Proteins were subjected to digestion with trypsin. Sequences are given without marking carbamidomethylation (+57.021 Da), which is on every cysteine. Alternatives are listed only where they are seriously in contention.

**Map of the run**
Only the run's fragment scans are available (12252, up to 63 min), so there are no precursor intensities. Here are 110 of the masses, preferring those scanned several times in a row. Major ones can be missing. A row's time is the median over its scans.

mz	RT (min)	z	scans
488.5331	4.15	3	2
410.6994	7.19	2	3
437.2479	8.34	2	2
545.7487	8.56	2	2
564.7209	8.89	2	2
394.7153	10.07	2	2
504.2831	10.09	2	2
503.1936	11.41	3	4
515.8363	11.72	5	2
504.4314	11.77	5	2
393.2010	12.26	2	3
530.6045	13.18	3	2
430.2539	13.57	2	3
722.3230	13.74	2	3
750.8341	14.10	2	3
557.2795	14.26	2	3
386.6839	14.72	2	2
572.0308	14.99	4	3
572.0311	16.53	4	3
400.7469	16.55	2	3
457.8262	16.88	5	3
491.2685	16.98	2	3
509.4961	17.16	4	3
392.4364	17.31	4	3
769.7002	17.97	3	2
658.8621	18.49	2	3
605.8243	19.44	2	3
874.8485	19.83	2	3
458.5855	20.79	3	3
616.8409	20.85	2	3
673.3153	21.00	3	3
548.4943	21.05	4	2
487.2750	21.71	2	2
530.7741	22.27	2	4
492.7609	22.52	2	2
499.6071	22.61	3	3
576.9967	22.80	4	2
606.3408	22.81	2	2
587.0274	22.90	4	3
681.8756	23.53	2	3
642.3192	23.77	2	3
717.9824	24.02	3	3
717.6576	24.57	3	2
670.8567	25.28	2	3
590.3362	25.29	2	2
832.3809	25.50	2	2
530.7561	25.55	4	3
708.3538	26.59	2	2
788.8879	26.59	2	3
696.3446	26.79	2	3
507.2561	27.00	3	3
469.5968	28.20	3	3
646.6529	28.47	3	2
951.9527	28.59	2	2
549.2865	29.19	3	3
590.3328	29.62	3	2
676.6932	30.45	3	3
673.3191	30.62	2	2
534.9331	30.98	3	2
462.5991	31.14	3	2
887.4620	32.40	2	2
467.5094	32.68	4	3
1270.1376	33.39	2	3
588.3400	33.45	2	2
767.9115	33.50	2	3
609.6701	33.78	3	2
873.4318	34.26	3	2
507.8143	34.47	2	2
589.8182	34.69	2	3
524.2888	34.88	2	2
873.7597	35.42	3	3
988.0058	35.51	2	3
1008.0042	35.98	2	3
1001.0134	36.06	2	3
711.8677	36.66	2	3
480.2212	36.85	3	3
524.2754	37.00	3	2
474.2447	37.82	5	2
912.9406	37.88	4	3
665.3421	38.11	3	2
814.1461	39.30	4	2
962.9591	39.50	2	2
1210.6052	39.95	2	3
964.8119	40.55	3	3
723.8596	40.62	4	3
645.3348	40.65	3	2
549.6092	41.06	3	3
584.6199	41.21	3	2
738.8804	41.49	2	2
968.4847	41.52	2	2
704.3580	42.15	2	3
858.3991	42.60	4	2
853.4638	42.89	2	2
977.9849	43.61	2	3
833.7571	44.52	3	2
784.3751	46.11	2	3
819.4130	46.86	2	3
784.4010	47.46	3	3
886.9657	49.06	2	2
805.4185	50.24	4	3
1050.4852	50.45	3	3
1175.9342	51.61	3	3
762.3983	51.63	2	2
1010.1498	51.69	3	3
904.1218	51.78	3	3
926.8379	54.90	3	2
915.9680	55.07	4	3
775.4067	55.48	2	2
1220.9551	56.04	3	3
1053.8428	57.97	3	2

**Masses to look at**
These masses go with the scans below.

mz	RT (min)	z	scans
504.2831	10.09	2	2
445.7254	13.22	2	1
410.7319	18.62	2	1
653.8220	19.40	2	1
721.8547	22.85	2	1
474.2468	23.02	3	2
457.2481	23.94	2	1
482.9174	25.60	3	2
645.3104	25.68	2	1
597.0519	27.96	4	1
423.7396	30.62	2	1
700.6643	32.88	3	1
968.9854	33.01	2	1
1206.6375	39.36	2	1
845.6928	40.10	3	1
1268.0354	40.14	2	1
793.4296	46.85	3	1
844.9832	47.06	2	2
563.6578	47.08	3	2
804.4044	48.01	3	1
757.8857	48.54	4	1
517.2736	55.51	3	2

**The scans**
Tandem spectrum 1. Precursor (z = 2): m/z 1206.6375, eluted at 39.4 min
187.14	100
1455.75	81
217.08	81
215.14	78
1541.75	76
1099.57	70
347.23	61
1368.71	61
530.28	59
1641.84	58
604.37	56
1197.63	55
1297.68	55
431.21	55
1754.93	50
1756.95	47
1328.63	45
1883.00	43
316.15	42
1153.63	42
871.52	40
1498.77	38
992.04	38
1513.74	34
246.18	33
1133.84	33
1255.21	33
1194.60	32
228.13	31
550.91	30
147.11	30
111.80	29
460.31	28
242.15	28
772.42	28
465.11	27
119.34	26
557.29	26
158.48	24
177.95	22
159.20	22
Rank 1: no peptide assigned

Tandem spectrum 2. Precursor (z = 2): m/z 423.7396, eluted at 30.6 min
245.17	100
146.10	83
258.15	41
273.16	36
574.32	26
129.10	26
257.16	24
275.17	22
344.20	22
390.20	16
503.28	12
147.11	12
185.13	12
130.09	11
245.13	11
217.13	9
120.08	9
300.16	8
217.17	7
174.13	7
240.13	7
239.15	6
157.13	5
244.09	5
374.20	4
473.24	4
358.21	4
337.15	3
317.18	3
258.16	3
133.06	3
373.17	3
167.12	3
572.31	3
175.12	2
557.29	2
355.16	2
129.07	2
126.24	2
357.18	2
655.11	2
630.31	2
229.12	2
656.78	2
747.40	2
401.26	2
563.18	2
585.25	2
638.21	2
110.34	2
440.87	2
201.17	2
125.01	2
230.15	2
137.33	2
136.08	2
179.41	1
Rank 1: no confident match

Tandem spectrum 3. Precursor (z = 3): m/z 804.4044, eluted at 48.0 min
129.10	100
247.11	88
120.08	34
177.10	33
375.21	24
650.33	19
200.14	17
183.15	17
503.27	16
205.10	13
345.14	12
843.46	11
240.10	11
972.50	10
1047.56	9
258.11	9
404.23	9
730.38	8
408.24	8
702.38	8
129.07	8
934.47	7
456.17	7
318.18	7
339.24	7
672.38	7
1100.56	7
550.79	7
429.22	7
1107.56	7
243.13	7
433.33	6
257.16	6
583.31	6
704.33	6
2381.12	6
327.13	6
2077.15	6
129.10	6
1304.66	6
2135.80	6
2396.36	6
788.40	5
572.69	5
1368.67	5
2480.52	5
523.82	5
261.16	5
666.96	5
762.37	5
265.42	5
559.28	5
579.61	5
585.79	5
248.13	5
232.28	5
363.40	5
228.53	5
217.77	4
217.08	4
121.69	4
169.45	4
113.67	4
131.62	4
Rank 1: GFPIKEDFLEQSEQLFGAKPM 90%
What each peak is: immonium F (120.08); a2+ (177.10); b2+ (205.10); y2+ (247.11); internal GAK (257.16); internal LFG (318.18); internal EQS-H2O (327.13); internal PIK (339.24); internal EQS (345.14); y3+ (375.21); internal FGAK (404.23); y4-NH3+ (429.22); y5+ (503.27); internal PIKED (583.31); y6+ (650.33); b6+ (672.38); internal PIKEDF (730.38); b8+ (934.47); b9+ (1047.56); y10+ (1107.56); b11+ (1304.66)

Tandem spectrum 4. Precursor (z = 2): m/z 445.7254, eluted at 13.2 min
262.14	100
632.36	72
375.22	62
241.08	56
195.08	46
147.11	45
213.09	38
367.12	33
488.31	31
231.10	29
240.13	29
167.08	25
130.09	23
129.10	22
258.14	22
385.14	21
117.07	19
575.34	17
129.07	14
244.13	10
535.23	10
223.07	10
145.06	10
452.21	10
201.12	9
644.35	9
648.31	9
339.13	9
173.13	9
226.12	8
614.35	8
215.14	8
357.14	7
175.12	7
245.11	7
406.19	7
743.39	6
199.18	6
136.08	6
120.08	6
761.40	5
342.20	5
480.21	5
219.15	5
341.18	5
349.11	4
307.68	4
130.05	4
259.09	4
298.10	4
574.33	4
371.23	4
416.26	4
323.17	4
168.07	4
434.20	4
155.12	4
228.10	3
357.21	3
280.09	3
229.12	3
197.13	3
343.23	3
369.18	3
Rank 1: EEGSLLDK 99%
What each peak is: internal GS-CO (117.07); y1-H2O+ (129.10); y1-NH3+ (130.09); internal GS (145.06); y1+ (147.11); internal SL-CO (173.13); internal SL (201.12); internal LD (229.12); a2+ (231.10); internal GSL-H2O (240.13); b2-H2O+ (241.08); y2-H2O+ (244.13); y2-NH3+ (245.11); internal GSL (258.14); b2+ (259.09); y2+ (262.14); b3-H2O+ (298.10); y6-H2O++ (307.68); internal LLD (342.20); y3-H2O+ (357.21); internal GSLL (371.23); y3+ (375.22); b4-H2O+ (385.14); y4+ (488.31); y5+ (575.34); y6-H2O+ (614.35); y6+ (632.36); y7-H2O+ (743.39); y7+ (761.40)

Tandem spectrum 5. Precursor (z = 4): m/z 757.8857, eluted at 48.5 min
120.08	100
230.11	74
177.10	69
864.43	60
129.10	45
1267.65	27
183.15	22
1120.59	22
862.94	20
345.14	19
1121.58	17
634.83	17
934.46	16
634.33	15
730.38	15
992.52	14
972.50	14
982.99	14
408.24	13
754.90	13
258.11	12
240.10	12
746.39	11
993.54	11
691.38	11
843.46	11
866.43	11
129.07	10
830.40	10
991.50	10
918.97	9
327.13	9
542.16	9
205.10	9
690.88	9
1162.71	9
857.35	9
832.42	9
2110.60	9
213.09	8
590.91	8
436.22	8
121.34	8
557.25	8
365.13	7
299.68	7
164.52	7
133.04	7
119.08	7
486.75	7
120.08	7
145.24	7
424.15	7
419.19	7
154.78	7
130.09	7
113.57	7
Against scan 3, the neutral mass is about 617.32 Da heavier. Recurring here: that scan's b2+ and b8+. Moved by the same mass: that scan's y2+ to 864.43 (y8+ here), y3+ to 992.52 (y9+ here), y5+ to 1120.59 (y11+ here), y6+ to 1267.65 (y12+ here).
Rank 1: GFPIKEDFLEQSEQLFGAKPMSLTGMK 90%
What each peak is: immonium F (120.08); internal GA (129.07); y1-H2O+ (129.10); y1-NH3+ (130.09); a2+ (177.10); b2+ (205.10); internal EQ-CO (230.11); internal EQ-H2O (240.10); internal EQ (258.11); internal EQS-H2O (327.13); internal EQS (345.14); y4-NH3+ (419.19); y4+ (436.22); y12++ (634.33); y12++ isotope (634.83); y13++ (690.88); y13++ isotope (691.38); internal PIKEDF (730.38); y14-NH3++ (746.39); y14++ (754.90); y16++ (862.94); y8+ (864.43); b8+ (934.46); y18-NH3++ (982.99); y18++ (991.50); y9+ (992.52); y11+ (1120.59); y20++ (1121.58); y12+ (1267.65)

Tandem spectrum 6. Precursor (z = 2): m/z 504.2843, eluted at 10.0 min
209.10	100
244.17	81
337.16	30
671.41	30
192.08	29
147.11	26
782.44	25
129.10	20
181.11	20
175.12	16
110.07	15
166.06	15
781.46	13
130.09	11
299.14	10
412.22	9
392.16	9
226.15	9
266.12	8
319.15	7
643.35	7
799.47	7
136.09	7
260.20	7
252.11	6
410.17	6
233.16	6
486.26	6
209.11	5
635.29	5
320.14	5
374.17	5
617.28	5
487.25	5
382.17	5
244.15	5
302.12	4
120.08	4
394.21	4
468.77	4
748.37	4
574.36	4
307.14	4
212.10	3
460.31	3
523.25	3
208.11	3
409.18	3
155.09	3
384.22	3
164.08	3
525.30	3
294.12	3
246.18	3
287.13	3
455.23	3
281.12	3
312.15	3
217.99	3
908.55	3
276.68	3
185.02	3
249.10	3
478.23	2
Rank 1: AHQPNSLLK 99%
What each peak is: immonium H (110.07); y1-H2O+ (129.10); y1-NH3+ (130.09); y1+ (147.11); a2+ (181.11); b2+ (209.10); internal PN (212.10); y2+ (260.20); internal HQ (266.12); internal PNS-H2O (281.12); internal PNS (299.14); b3-H2O+ (319.15); b3-NH3+ (320.14); b3+ (337.16); internal PNSL (412.22); y4+ (460.31); y8++ (468.77); internal PNSLL (525.30); y5+ (574.36); b6-H2O+ (617.28); b6+ (635.29); y6+ (671.41); b7+ (748.37); y7-H2O+ (781.46); y7-NH3+ (782.44); y7+ (799.47)

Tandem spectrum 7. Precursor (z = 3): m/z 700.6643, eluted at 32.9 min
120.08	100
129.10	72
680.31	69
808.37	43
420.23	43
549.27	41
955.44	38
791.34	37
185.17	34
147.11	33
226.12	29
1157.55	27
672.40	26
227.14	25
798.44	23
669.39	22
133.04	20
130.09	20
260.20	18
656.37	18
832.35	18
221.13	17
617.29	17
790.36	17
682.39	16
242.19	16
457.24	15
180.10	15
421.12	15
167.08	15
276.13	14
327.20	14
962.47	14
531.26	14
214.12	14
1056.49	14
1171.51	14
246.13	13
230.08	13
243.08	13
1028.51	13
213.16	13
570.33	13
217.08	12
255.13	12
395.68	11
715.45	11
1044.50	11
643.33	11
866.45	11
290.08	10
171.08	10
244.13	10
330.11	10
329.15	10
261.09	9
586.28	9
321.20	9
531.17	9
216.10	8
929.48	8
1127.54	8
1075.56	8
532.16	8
Rank 1: VLKDNVEMDTFQMECLK 99%
What each peak is: immonium F (120.08); y1-H2O+ (129.10); y1-NH3+ (130.09); immonium C(cam) (133.04); y1+ (147.11); a2+ (185.17); b2+ (213.16); internal NV (214.12); internal DT (217.08); internal DN (230.08); y2-H2O+ (242.19); internal EM-H2O (243.08); internal KD (244.13); y2+ (260.20); internal EM (261.09); internal FQ (276.13); internal EC (290.08); internal DNV (329.15); y6-H2O++ (395.68); y3+ (420.23); internal MEC (421.12); internal KDNV (457.24); y4-H2O+ (531.26); y4+ (549.27); b5+ (570.33); b6+ (669.39); y5+ (680.31); y6-H2O+ (790.36); y6-NH3+ (791.34); b7+ (798.44); y6+ (808.37); b8+ (929.48); y7+ (955.44); b9+ (1044.50); y8+ (1056.49); b10-H2O+ (1127.54); y9+ (1171.51)

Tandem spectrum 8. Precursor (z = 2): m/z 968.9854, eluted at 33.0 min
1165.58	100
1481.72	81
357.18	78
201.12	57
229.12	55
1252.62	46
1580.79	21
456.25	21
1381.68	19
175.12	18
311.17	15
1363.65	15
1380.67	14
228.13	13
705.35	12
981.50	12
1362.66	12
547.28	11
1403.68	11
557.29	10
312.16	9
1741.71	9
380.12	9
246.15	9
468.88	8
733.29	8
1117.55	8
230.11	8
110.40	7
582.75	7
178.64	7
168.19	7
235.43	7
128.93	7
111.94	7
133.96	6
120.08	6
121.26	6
Rank 1: DIQVTQSPSYLSASLGDR 99%
What each peak is: y1+ (175.12); a2+ (201.12); internal QV (228.13); b2+ (229.12); internal TQ (230.11); b3+ (357.18); b4+ (456.25); y5+ (547.28); b5+ (557.29); y7+ (705.35); y9+ (981.50); y11+ (1165.58); y12+ (1252.62); y13-H2O+ (1362.66); y13-NH3+ (1363.65); y13+ (1380.67); y13+ isotope (1381.68); y14+ (1481.72); y15+ (1580.79)

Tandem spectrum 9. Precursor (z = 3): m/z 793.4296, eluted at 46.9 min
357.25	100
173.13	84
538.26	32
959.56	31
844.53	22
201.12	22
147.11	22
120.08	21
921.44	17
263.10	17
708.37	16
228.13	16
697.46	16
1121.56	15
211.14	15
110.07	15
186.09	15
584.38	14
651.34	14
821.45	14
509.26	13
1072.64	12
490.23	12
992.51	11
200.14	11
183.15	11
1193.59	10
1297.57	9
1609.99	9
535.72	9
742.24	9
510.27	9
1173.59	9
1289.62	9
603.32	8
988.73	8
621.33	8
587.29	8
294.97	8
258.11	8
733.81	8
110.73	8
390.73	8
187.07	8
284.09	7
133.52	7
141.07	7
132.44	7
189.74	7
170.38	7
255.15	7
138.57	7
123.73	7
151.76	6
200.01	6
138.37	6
Rank 1: SIEAHIGINGEANLDFLNIPLK 99%
What each peak is: immonium H (110.07); immonium F (120.08); y1+ (147.11); a2+ (173.13); internal IP-CO (183.15); internal AN (186.09); internal GE (187.07); internal IN-CO (200.14); b2+ (201.12); internal IP (211.14); internal IN (228.13); internal GEA (258.11); internal DF (263.10); y3+ (357.25); internal NLDF (490.23); a5+ (510.27); b5+ (538.26); y5+ (584.38); b6+ (651.34); y6+ (697.46); b7+ (708.37); b8+ (821.45); y7+ (844.53); y8+ (959.56); b10+ (992.51); y9+ (1072.64); b11+ (1121.56); b13-NH3+ (1289.62)

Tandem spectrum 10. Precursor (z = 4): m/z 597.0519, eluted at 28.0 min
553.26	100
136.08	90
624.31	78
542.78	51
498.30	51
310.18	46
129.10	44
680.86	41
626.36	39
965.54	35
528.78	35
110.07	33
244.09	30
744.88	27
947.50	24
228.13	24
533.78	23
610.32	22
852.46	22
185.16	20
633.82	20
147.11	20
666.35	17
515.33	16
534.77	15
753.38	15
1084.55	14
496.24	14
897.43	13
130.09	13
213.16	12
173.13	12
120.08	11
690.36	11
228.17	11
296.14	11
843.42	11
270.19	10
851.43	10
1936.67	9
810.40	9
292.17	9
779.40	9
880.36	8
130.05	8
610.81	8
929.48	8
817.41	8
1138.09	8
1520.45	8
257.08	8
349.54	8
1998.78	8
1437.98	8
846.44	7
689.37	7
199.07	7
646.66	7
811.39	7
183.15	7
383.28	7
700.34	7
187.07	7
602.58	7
Rank 1: RLIDQYGTHYLQSGSLGGEYK 99%
What each peak is: immonium H (110.07); y1-H2O+ (129.10); y1-NH3+ (130.09); immonium Y (136.08); y1+ (147.11); internal GE (187.07); internal LGG (228.13); internal DQ (244.09); b2+ (270.19); y2-H2O+ (292.17); internal GTH (296.14); y2+ (310.18); b3+ (383.28); y4+ (496.24); b4+ (498.30); b9-H2O++ (533.78); b9++ (542.78); y5+ (553.26); b10++ (624.31); b5+ (626.36); y6+ (666.35); b11++ (680.86); b12++ (744.88); y7+ (753.38); b13-H2O++ (779.40); y8+ (810.40); b7+ (846.44); b15-H2O++ (851.43); y9+ (897.43); b8-H2O+ (929.48); b8+ (947.50); b9+ (1084.55)

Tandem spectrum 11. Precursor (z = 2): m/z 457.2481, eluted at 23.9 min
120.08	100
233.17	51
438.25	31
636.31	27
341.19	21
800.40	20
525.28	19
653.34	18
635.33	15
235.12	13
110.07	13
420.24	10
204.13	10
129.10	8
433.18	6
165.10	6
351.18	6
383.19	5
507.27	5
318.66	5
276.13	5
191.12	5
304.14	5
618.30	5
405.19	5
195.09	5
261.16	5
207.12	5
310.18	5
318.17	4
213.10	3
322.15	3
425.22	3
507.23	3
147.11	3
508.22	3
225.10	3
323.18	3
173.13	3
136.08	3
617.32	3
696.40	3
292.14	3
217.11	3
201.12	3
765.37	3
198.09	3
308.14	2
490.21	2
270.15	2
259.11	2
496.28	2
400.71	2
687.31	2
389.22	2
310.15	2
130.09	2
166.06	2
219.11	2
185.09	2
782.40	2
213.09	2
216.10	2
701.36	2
Rank 1: LFQSPHGK 99%
What each peak is: immonium H (110.07); immonium F (120.08); y1-H2O+ (129.10); y1-NH3+ (130.09); y1+ (147.11); internal SP (185.09); internal HG (195.09); internal QS-H2O (198.09); y2+ (204.13); internal PH-CO (207.12); internal QS (216.10); a2+ (233.17); internal PH (235.12); b2+ (261.16); internal FQ (276.13); internal PHG (292.14); internal SPH-H2O (304.14); y6-H2O++ (318.17); y6-NH3++ (318.66); internal SPH (322.15); y3-H2O+ (323.18); y3+ (341.19); b3+ (389.22); y7++ (400.71); y4-H2O+ (420.24); y4+ (438.25); y5-H2O+ (507.27); y5+ (525.28); y6-H2O+ (635.33); y6-NH3+ (636.31); y6+ (653.34); y7-H2O+ (782.40); y7+ (800.40)

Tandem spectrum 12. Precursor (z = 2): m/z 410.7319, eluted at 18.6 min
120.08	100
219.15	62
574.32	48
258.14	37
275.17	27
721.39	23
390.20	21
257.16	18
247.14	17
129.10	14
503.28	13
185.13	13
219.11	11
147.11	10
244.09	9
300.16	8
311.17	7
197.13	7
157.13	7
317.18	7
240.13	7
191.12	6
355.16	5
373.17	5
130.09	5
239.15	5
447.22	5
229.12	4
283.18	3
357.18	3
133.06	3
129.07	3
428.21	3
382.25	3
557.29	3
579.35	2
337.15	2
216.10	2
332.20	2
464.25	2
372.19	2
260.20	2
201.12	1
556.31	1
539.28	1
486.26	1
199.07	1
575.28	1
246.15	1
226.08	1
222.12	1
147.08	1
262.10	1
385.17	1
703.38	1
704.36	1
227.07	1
Rank 1: VFALDQK 99%
What each peak is: immonium F (120.08); y1-H2O+ (129.10); y1-NH3+ (130.09); y1+ (147.11); internal AL-CO (157.13); internal AL (185.13); internal FA-CO (191.12); internal LD-CO (201.12); internal DQ-CO (216.10); internal FA (219.11); a2+ (219.15); internal LD (229.12); internal DQ (244.09); b2+ (247.14); y2-H2O+ (257.16); y2-NH3+ (258.14); y2+ (275.17); internal ALD (300.16); internal FAL (332.20); internal LDQ (357.18); y3-H2O+ (372.19); y3-NH3+ (373.17); y3+ (390.20); internal ALDQ (428.21); internal FALD (447.22); y4-NH3+ (486.26); y4+ (503.28); y5-H2O+ (556.31); y5-NH3+ (557.29); y5+ (574.32); y6-H2O+ (703.38); y6-NH3+ (704.36); y6+ (721.39)

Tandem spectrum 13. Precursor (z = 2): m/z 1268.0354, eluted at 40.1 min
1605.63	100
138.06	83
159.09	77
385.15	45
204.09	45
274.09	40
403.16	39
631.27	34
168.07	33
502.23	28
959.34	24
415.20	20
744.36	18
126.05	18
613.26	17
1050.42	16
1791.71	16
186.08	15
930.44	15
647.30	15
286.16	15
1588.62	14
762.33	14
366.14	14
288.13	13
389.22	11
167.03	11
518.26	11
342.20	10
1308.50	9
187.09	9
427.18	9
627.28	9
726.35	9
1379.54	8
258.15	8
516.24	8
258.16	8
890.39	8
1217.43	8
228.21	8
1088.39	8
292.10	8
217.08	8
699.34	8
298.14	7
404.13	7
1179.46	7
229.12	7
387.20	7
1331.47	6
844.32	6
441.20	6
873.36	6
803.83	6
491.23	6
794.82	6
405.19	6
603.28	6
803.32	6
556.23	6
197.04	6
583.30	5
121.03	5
Rank 1: DTWVELWPEAEECQDEENQK 99%
What each peak is: immonium W (159.09); b2+ (217.08); internal VE (229.12); y2-NH3+ (258.15); internal WV-CO (258.16); internal WV (286.16); internal TW (288.13); internal PEA (298.14); internal VEL (342.20); b3-H2O+ (385.15); internal TWV (387.20); y3+ (389.22); b3+ (403.16); internal CQD (404.13); internal WVE (415.20); internal PEAE (427.18); b4+ (502.23); internal TWVE (516.24); y4+ (518.26); internal PEAEE (556.23); a5+ (603.28); b5-H2O+ (613.26); b5+ (631.27); y5+ (647.30); b6-H2O+ (726.35); b6+ (744.36); y6+ (762.33); y13++ (803.32); y7-NH3+ (873.36); y7+ (890.39); b7+ (930.44); y8+ (1050.42); y9+ (1179.46); y10+ (1308.50); y11+ (1379.54); y13-NH3+ (1588.62); y13+ (1605.63); y14+ (1791.71)

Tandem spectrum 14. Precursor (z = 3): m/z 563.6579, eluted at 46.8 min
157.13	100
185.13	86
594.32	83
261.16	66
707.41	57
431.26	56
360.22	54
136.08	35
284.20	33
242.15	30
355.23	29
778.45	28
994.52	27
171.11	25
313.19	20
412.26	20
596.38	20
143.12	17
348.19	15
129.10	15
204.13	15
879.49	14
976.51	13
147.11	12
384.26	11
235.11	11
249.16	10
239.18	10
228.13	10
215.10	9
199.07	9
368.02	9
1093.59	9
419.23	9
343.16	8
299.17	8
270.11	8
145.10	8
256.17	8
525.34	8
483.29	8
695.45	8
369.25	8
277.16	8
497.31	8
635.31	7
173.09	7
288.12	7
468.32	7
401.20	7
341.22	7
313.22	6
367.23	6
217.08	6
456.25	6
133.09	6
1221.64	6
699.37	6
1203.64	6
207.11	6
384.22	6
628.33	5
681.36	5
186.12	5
Rank 1: ALVALGAVDTALYAVGGK 99%
What each peak is: y1-H2O+ (129.10); immonium Y (136.08); internal VA-CO (143.12); internal TA-CO (145.10); y1+ (147.11); a2+ (157.13); internal VA (171.11); internal TA (173.09); b2+ (185.13); y2-H2O+ (186.12); internal DT-H2O (199.07); y2+ (204.13); internal YA-CO (207.11); internal VD (215.10); internal DT (217.08); internal GAV (228.13); internal YA (235.11); internal ALG (242.15); internal LY-CO (249.16); y3+ (261.16); internal DTA-H2O (270.11); internal LY (277.16); b3+ (284.20); internal DTA (288.12); internal ALGA (313.19); internal VALG (341.22); internal GAVD (343.16); internal ALY (348.19); b4+ (355.23); y4+ (360.22); internal DTAL (401.20); internal ALYA (419.23); y5+ (431.26); b5+ (468.32); b6+ (525.34); y6+ (594.32); b7+ (596.38); b8+ (695.45); y7+ (707.41); y8+ (778.45); y9+ (879.49); y10-H2O+ (976.51); y10+ (994.52); y11+ (1093.59); y13-H2O+ (1203.64); y13+ (1221.64)

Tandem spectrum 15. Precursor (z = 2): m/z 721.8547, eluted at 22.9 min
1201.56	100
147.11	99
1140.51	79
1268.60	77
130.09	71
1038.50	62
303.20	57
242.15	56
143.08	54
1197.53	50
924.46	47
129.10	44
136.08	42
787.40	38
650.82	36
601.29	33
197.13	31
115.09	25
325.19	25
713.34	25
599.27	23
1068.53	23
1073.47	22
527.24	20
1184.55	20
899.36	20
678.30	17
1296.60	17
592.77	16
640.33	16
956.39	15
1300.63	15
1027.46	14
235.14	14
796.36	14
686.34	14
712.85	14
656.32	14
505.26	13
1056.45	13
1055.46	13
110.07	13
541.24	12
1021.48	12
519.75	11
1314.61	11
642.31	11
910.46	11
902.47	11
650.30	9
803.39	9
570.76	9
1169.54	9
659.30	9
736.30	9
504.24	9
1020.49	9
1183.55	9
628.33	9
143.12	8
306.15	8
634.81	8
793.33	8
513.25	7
Rank 1: AAVYNHFISDGVK with a sodium ion in place of a proton (+21.982 Da) (unlocalised) 90%
What each peak is: immonium H (110.07); a2+ (115.09); y1-H2O+ (129.10); y1-NH3+ (130.09); immonium Y (136.08); b2+ (143.08); y1+ (147.11); b3+ (242.15); y3+ (303.20); y9++ (519.75); y5+ (527.24); b10++ (570.76); y10-NH3++ (592.77); b11++ (599.27); y10++ (601.29); y6+ (640.33); y11-NH3++ (642.31); y11++ (650.82); b6+ (656.32); y12++ (686.34); precursor-H2O++ (712.85); precursor-NH3++ (713.34); y7+ (787.40); b7+ (803.39); y8+ (924.46); y9-H2O+ (1020.49); y9-NH3+ (1021.48); y9+ (1038.50); b10+ (1140.51); a11+ (1169.54); y10-H2O+ (1183.55); y10-NH3+ (1184.55); b11+ (1197.53); y10+ (1201.56); a12+ (1268.60); b12+ (1296.60); y11+ (1300.63)

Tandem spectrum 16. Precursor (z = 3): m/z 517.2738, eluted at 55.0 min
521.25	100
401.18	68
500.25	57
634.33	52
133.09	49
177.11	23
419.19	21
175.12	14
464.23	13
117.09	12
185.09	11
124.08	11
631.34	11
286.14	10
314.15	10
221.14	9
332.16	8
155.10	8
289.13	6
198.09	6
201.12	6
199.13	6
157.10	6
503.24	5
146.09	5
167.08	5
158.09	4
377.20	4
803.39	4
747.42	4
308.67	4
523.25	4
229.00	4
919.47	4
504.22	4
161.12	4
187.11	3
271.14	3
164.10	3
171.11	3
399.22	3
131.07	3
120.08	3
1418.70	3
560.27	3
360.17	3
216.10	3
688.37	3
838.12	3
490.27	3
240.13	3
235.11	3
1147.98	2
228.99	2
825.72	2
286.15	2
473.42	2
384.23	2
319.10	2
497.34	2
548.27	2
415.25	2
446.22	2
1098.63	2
Rank 1: no peptide assigned

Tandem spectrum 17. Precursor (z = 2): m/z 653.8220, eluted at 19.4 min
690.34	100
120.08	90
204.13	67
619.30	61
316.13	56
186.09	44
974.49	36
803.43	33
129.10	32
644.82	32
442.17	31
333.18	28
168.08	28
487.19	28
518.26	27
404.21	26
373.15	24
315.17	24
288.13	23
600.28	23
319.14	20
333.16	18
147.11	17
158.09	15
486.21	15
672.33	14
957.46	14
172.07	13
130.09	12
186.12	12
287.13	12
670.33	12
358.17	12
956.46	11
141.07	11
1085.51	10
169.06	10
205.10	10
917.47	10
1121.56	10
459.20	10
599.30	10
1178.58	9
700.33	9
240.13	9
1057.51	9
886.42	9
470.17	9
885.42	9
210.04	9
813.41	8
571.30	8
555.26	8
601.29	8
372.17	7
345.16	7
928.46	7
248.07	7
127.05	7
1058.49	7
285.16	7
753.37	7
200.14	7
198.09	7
Rank 1: QGFGNIATNAEGK 99%
What each peak is: immonium F (120.08); y1-H2O+ (129.10); y1-NH3+ (130.09); y1+ (147.11); a2+ (158.09); b2-H2O+ (168.08); b2-NH3+ (169.06); internal GN (172.07); b2+ (186.09); y2-H2O+ (186.12); y2+ (204.13); internal GF (205.10); internal GNI (285.16); internal ATN (287.13); y3-H2O+ (315.17); b3-NH3+ (316.13); internal FGN (319.14); b3+ (333.16); y3+ (333.18); internal ATNA (358.17); b4-H2O+ (372.17); b4-NH3+ (373.15); y4+ (404.21); b5-H2O+ (486.21); b5-NH3+ (487.19); y5+ (518.26); b6-H2O+ (599.30); b6-NH3+ (600.28); y6+ (619.30); precursor-H2O++ (644.82); b7-H2O+ (670.33); y7-H2O+ (672.33); y7+ (690.34); y8+ (803.43); b9-H2O+ (885.42); b9-H2O+ isotope (886.42); y9+ (917.47); b10-H2O+ (956.46); y10-NH3+ (957.46); y10+ (974.49); b11-H2O+ (1085.51); y11+ (1121.56); y12+ (1178.58)

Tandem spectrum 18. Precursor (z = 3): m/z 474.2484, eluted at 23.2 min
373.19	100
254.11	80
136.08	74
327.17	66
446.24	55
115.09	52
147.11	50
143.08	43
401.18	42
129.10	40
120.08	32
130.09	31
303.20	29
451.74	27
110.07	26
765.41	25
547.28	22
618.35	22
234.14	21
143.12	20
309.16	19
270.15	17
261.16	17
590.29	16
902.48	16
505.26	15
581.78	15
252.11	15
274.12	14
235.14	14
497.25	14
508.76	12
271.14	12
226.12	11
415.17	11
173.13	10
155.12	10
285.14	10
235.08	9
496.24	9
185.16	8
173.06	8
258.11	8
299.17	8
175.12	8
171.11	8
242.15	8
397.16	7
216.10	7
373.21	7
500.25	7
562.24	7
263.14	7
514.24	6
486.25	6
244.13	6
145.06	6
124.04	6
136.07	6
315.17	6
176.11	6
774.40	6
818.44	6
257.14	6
Against scan 15, this peptide measures about 21.97 Da lighter. Shared peaks include that scan's b2+, b3+, y1+ and y3+. Shifted by that mass, divided by the ion's charge: scan 15's y5+ to 505.26, y6+ to 618.35, y7+ to 765.41, y8+ to 902.48, y9++ to 508.76.
Rank 1: AAVYNHFISDGVK 90%
What each peak is: immonium H (110.07); a2+ (115.09); immonium F (120.08); y1-H2O+ (129.10); y1-NH3+ (130.09); immonium Y (136.08); b2+ (143.08); y1+ (147.11); b3+ (242.15); y5-H2O++ (244.13); y3+ (303.20); internal YNH (415.17); y8++ (451.74); y9-NH3++ (500.25); y5+ (505.26); y9++ (508.76); internal VYNH (514.24); internal YNHF (562.24); y10-NH3++ (581.78); y10++ (590.29); y6+ (618.35); y7+ (765.41); y8+ (902.48)

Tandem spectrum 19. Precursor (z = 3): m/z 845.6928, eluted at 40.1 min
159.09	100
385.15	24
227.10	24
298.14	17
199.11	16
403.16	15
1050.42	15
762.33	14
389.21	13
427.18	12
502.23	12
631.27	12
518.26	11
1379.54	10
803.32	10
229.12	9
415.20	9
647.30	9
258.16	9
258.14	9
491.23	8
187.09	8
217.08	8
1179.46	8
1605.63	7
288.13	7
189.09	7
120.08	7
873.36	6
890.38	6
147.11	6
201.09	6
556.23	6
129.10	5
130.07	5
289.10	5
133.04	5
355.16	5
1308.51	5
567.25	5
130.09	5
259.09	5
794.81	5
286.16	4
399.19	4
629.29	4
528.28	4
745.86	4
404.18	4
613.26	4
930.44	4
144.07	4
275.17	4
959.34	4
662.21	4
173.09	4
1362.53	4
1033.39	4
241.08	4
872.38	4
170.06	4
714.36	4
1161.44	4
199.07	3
The same neutral mass as scan 13, in a different charge state and at about the same time. The peaks in common include scan 13's y6+, y7+, y8+, y9+, y10+, y11+, y13+ and y13++.
Rank 1: DTWVELWPEAEECQDEENQK 99%
What each peak is: y1-H2O+ (129.10); y1-NH3+ (130.09); immonium C(cam) (133.04); y1+ (147.11); immonium W (159.09); internal EA-CO (173.09); a2+ (189.09); b2-H2O+ (199.07); internal PE-CO (199.11); internal EA (201.09); b2+ (217.08); internal PE (227.10); internal VE (229.12); internal EE-H2O (241.08); y2-NH3+ (258.14); internal WV-CO (258.16); internal EE (259.09); y2+ (275.17); internal WV (286.16); internal TW (288.13); internal CQ (289.10); internal PEA (298.14); b3-H2O+ (385.15); y3+ (389.21); b3+ (403.16); internal WVE (415.20); internal PEAE (427.18); b4+ (502.23); y4+ (518.26); internal WVEL (528.28); internal PEAEE (556.23); b5-H2O+ (613.26); y5-H2O+ (629.29); b5+ (631.27); y5+ (647.30); y6+ (762.33); y13-NH3++ (794.81); y13++ (803.32); y7-H2O+ (872.38); y7-NH3+ (873.36); y7+ (890.38); b7+ (930.44); y8-NH3+ (1033.39); y8+ (1050.42); y9-H2O+ (1161.44); y9+ (1179.46); y10+ (1308.51); y11+ (1379.54); y13+ (1605.63)

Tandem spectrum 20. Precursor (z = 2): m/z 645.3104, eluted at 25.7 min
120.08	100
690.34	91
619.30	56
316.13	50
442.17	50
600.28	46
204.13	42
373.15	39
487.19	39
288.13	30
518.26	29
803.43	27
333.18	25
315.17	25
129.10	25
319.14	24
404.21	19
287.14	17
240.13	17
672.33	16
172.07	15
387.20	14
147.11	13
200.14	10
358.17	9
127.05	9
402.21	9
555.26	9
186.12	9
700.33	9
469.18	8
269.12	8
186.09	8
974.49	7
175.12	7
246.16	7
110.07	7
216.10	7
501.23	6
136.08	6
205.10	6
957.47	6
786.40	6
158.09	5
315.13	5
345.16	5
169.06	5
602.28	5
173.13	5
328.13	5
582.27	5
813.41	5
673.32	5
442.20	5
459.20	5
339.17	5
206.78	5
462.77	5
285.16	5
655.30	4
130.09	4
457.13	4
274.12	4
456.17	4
Relative to scan 17, the neutral mass is about 17.02 Da lighter. The peaks in common include scan 17's y2+, y3+, y4+, y5+, y6+, y7+, y8+ and y10+. Shifted by that mass: scan 17's b2+ to 169.06, b3+ to 316.13.
Rank 1: [-17.0265]-QGFGNIATNAEGK 99%
What each peak is: immonium F (120.08); y1-H2O+ (129.10); y1-NH3+ (130.09); y1+ (147.11); internal NA-CO (158.09); b2+ (169.06); internal GN (172.07); internal NA (186.09); y2-H2O+ (186.12); y2+ (204.13); internal GF (205.10); internal TN (216.10); internal ATN-H2O (269.12); internal GNI (285.16); internal ATN (287.14); a3+ (288.13); internal NAE (315.13); y3-H2O+ (315.17); b3+ (316.13); internal FGN (319.14); y3+ (333.18); a4+ (345.16); internal ATNA (358.17); b4+ (373.15); y8++ (402.21); y4+ (404.21); a5+ (459.20); b5-H2O+ (469.18); b5+ (487.19); y5-NH3+ (501.23); y5+ (518.26); b6-H2O+ (582.27); b6+ (600.28); y6-NH3+ (602.28); y6+ (619.30); y7-H2O+ (672.33); y7+ (690.34); y8-NH3+ (786.40); y8+ (803.43); y10-NH3+ (957.47); y10+ (974.49)

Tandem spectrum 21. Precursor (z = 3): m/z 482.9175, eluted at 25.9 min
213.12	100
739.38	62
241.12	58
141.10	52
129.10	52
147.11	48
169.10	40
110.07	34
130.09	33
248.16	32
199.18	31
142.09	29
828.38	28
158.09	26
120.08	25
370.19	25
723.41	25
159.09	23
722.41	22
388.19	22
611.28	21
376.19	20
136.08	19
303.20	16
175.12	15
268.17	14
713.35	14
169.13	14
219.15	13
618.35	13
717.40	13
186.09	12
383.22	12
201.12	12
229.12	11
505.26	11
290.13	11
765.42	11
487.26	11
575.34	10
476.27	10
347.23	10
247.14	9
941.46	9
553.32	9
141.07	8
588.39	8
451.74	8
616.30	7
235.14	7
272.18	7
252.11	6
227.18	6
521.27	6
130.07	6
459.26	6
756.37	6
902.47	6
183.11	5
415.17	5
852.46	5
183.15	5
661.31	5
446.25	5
Relative to scan 18, the neutral mass is about 26.01 Da heavier. Shared peaks include that scan's y1+, y3+, y5+, y6+, y7+, y8+ and y8++.
Rank 1: [+26.0157]-AAVYNHFISDGVK 85%
What each peak is: immonium H (110.07); immonium F (120.08); y1-H2O+ (129.10); y1-NH3+ (130.09); immonium Y (136.08); a2+ (141.10); y1+ (147.11); b2+ (169.10); b3+ (268.17); y3+ (303.20); y7++ (383.22); internal YNH (415.17); y8++ (451.74); y5-H2O+ (487.26); y5+ (505.26); y6+ (618.35); y7+ (765.42); y8+ (902.47)

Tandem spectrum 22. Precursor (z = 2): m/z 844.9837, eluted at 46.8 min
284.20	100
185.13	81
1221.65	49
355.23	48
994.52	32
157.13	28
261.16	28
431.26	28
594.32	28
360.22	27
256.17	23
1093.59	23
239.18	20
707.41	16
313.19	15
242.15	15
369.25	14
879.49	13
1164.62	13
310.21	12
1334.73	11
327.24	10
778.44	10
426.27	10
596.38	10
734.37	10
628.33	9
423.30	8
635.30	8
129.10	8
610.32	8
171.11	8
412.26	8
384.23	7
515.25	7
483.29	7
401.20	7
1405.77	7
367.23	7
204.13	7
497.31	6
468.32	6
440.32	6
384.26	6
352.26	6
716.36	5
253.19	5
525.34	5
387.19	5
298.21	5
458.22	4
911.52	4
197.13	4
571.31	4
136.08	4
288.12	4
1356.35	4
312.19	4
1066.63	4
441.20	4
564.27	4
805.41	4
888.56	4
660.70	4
The same neutral mass as scan 14, at another charge and at about the same time. The peaks in common include that scan's y5+, y6+, y7+, y8+, y9+, y10+, y11+ and y13+.
Rank 1: ALVALGAVDTALYAVGGK 99%
What each peak is: y1-H2O+ (129.10); immonium Y (136.08); a2+ (157.13); internal VA (171.11); b2+ (185.13); y2+ (204.13); internal ALG (242.15); y3+ (261.16); b3+ (284.20); internal DTA (288.12); internal ALGA (313.19); a4+ (327.24); b4+ (355.23); y4+ (360.22); internal AVDT (387.19); internal DTAL (401.20); y5+ (431.26); a5+ (440.32); b5+ (468.32); b6+ (525.34); y6+ (594.32); b7+ (596.38); y7+ (707.41); y8+ (778.44); y9+ (879.49); b10+ (911.52); y10+ (994.52); y11+ (1093.59); y12+ (1164.62); y13+ (1221.65); y14+ (1334.73); y15+ (1405.77)

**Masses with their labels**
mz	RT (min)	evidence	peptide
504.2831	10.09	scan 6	AHQPNSLLK
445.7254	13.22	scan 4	EEGSLLDK
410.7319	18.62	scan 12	VFALDQK
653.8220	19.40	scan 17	QGFGNIATNAEGK
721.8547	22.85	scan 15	AAVYNHFISDGVK with a sodium ion in place of a proton (+21.982 Da) (unlocalised)
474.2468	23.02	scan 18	AAVYNHFISDGVK
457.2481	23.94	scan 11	LFQSPHGK
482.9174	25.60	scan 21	[+26.0157]-AAVYNHFISDGVK
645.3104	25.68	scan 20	[-17.0265]-QGFGNIATNAEGK
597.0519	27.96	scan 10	RLIDQYGTHYLQSGSLGGEYK
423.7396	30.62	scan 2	unlabelled
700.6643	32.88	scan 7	VLKDNVEMDTFQMECLK
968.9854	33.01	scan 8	DIQVTQSPSYLSASLGDR
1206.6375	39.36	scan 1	unlabelled
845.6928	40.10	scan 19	DTWVELWPEAEECQDEENQK
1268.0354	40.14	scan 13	DTWVELWPEAEECQDEENQK
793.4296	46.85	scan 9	SIEAHIGINGEANLDFLNIPLK
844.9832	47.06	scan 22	ALVALGAVDTALYAVGGK
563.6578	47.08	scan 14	ALVALGAVDTALYAVGGK
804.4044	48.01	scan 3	GFPIKEDFLEQSEQLFGAKPM
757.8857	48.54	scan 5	GFPIKEDFLEQSEQLFGAKPMSLTGMK
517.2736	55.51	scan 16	unlabelled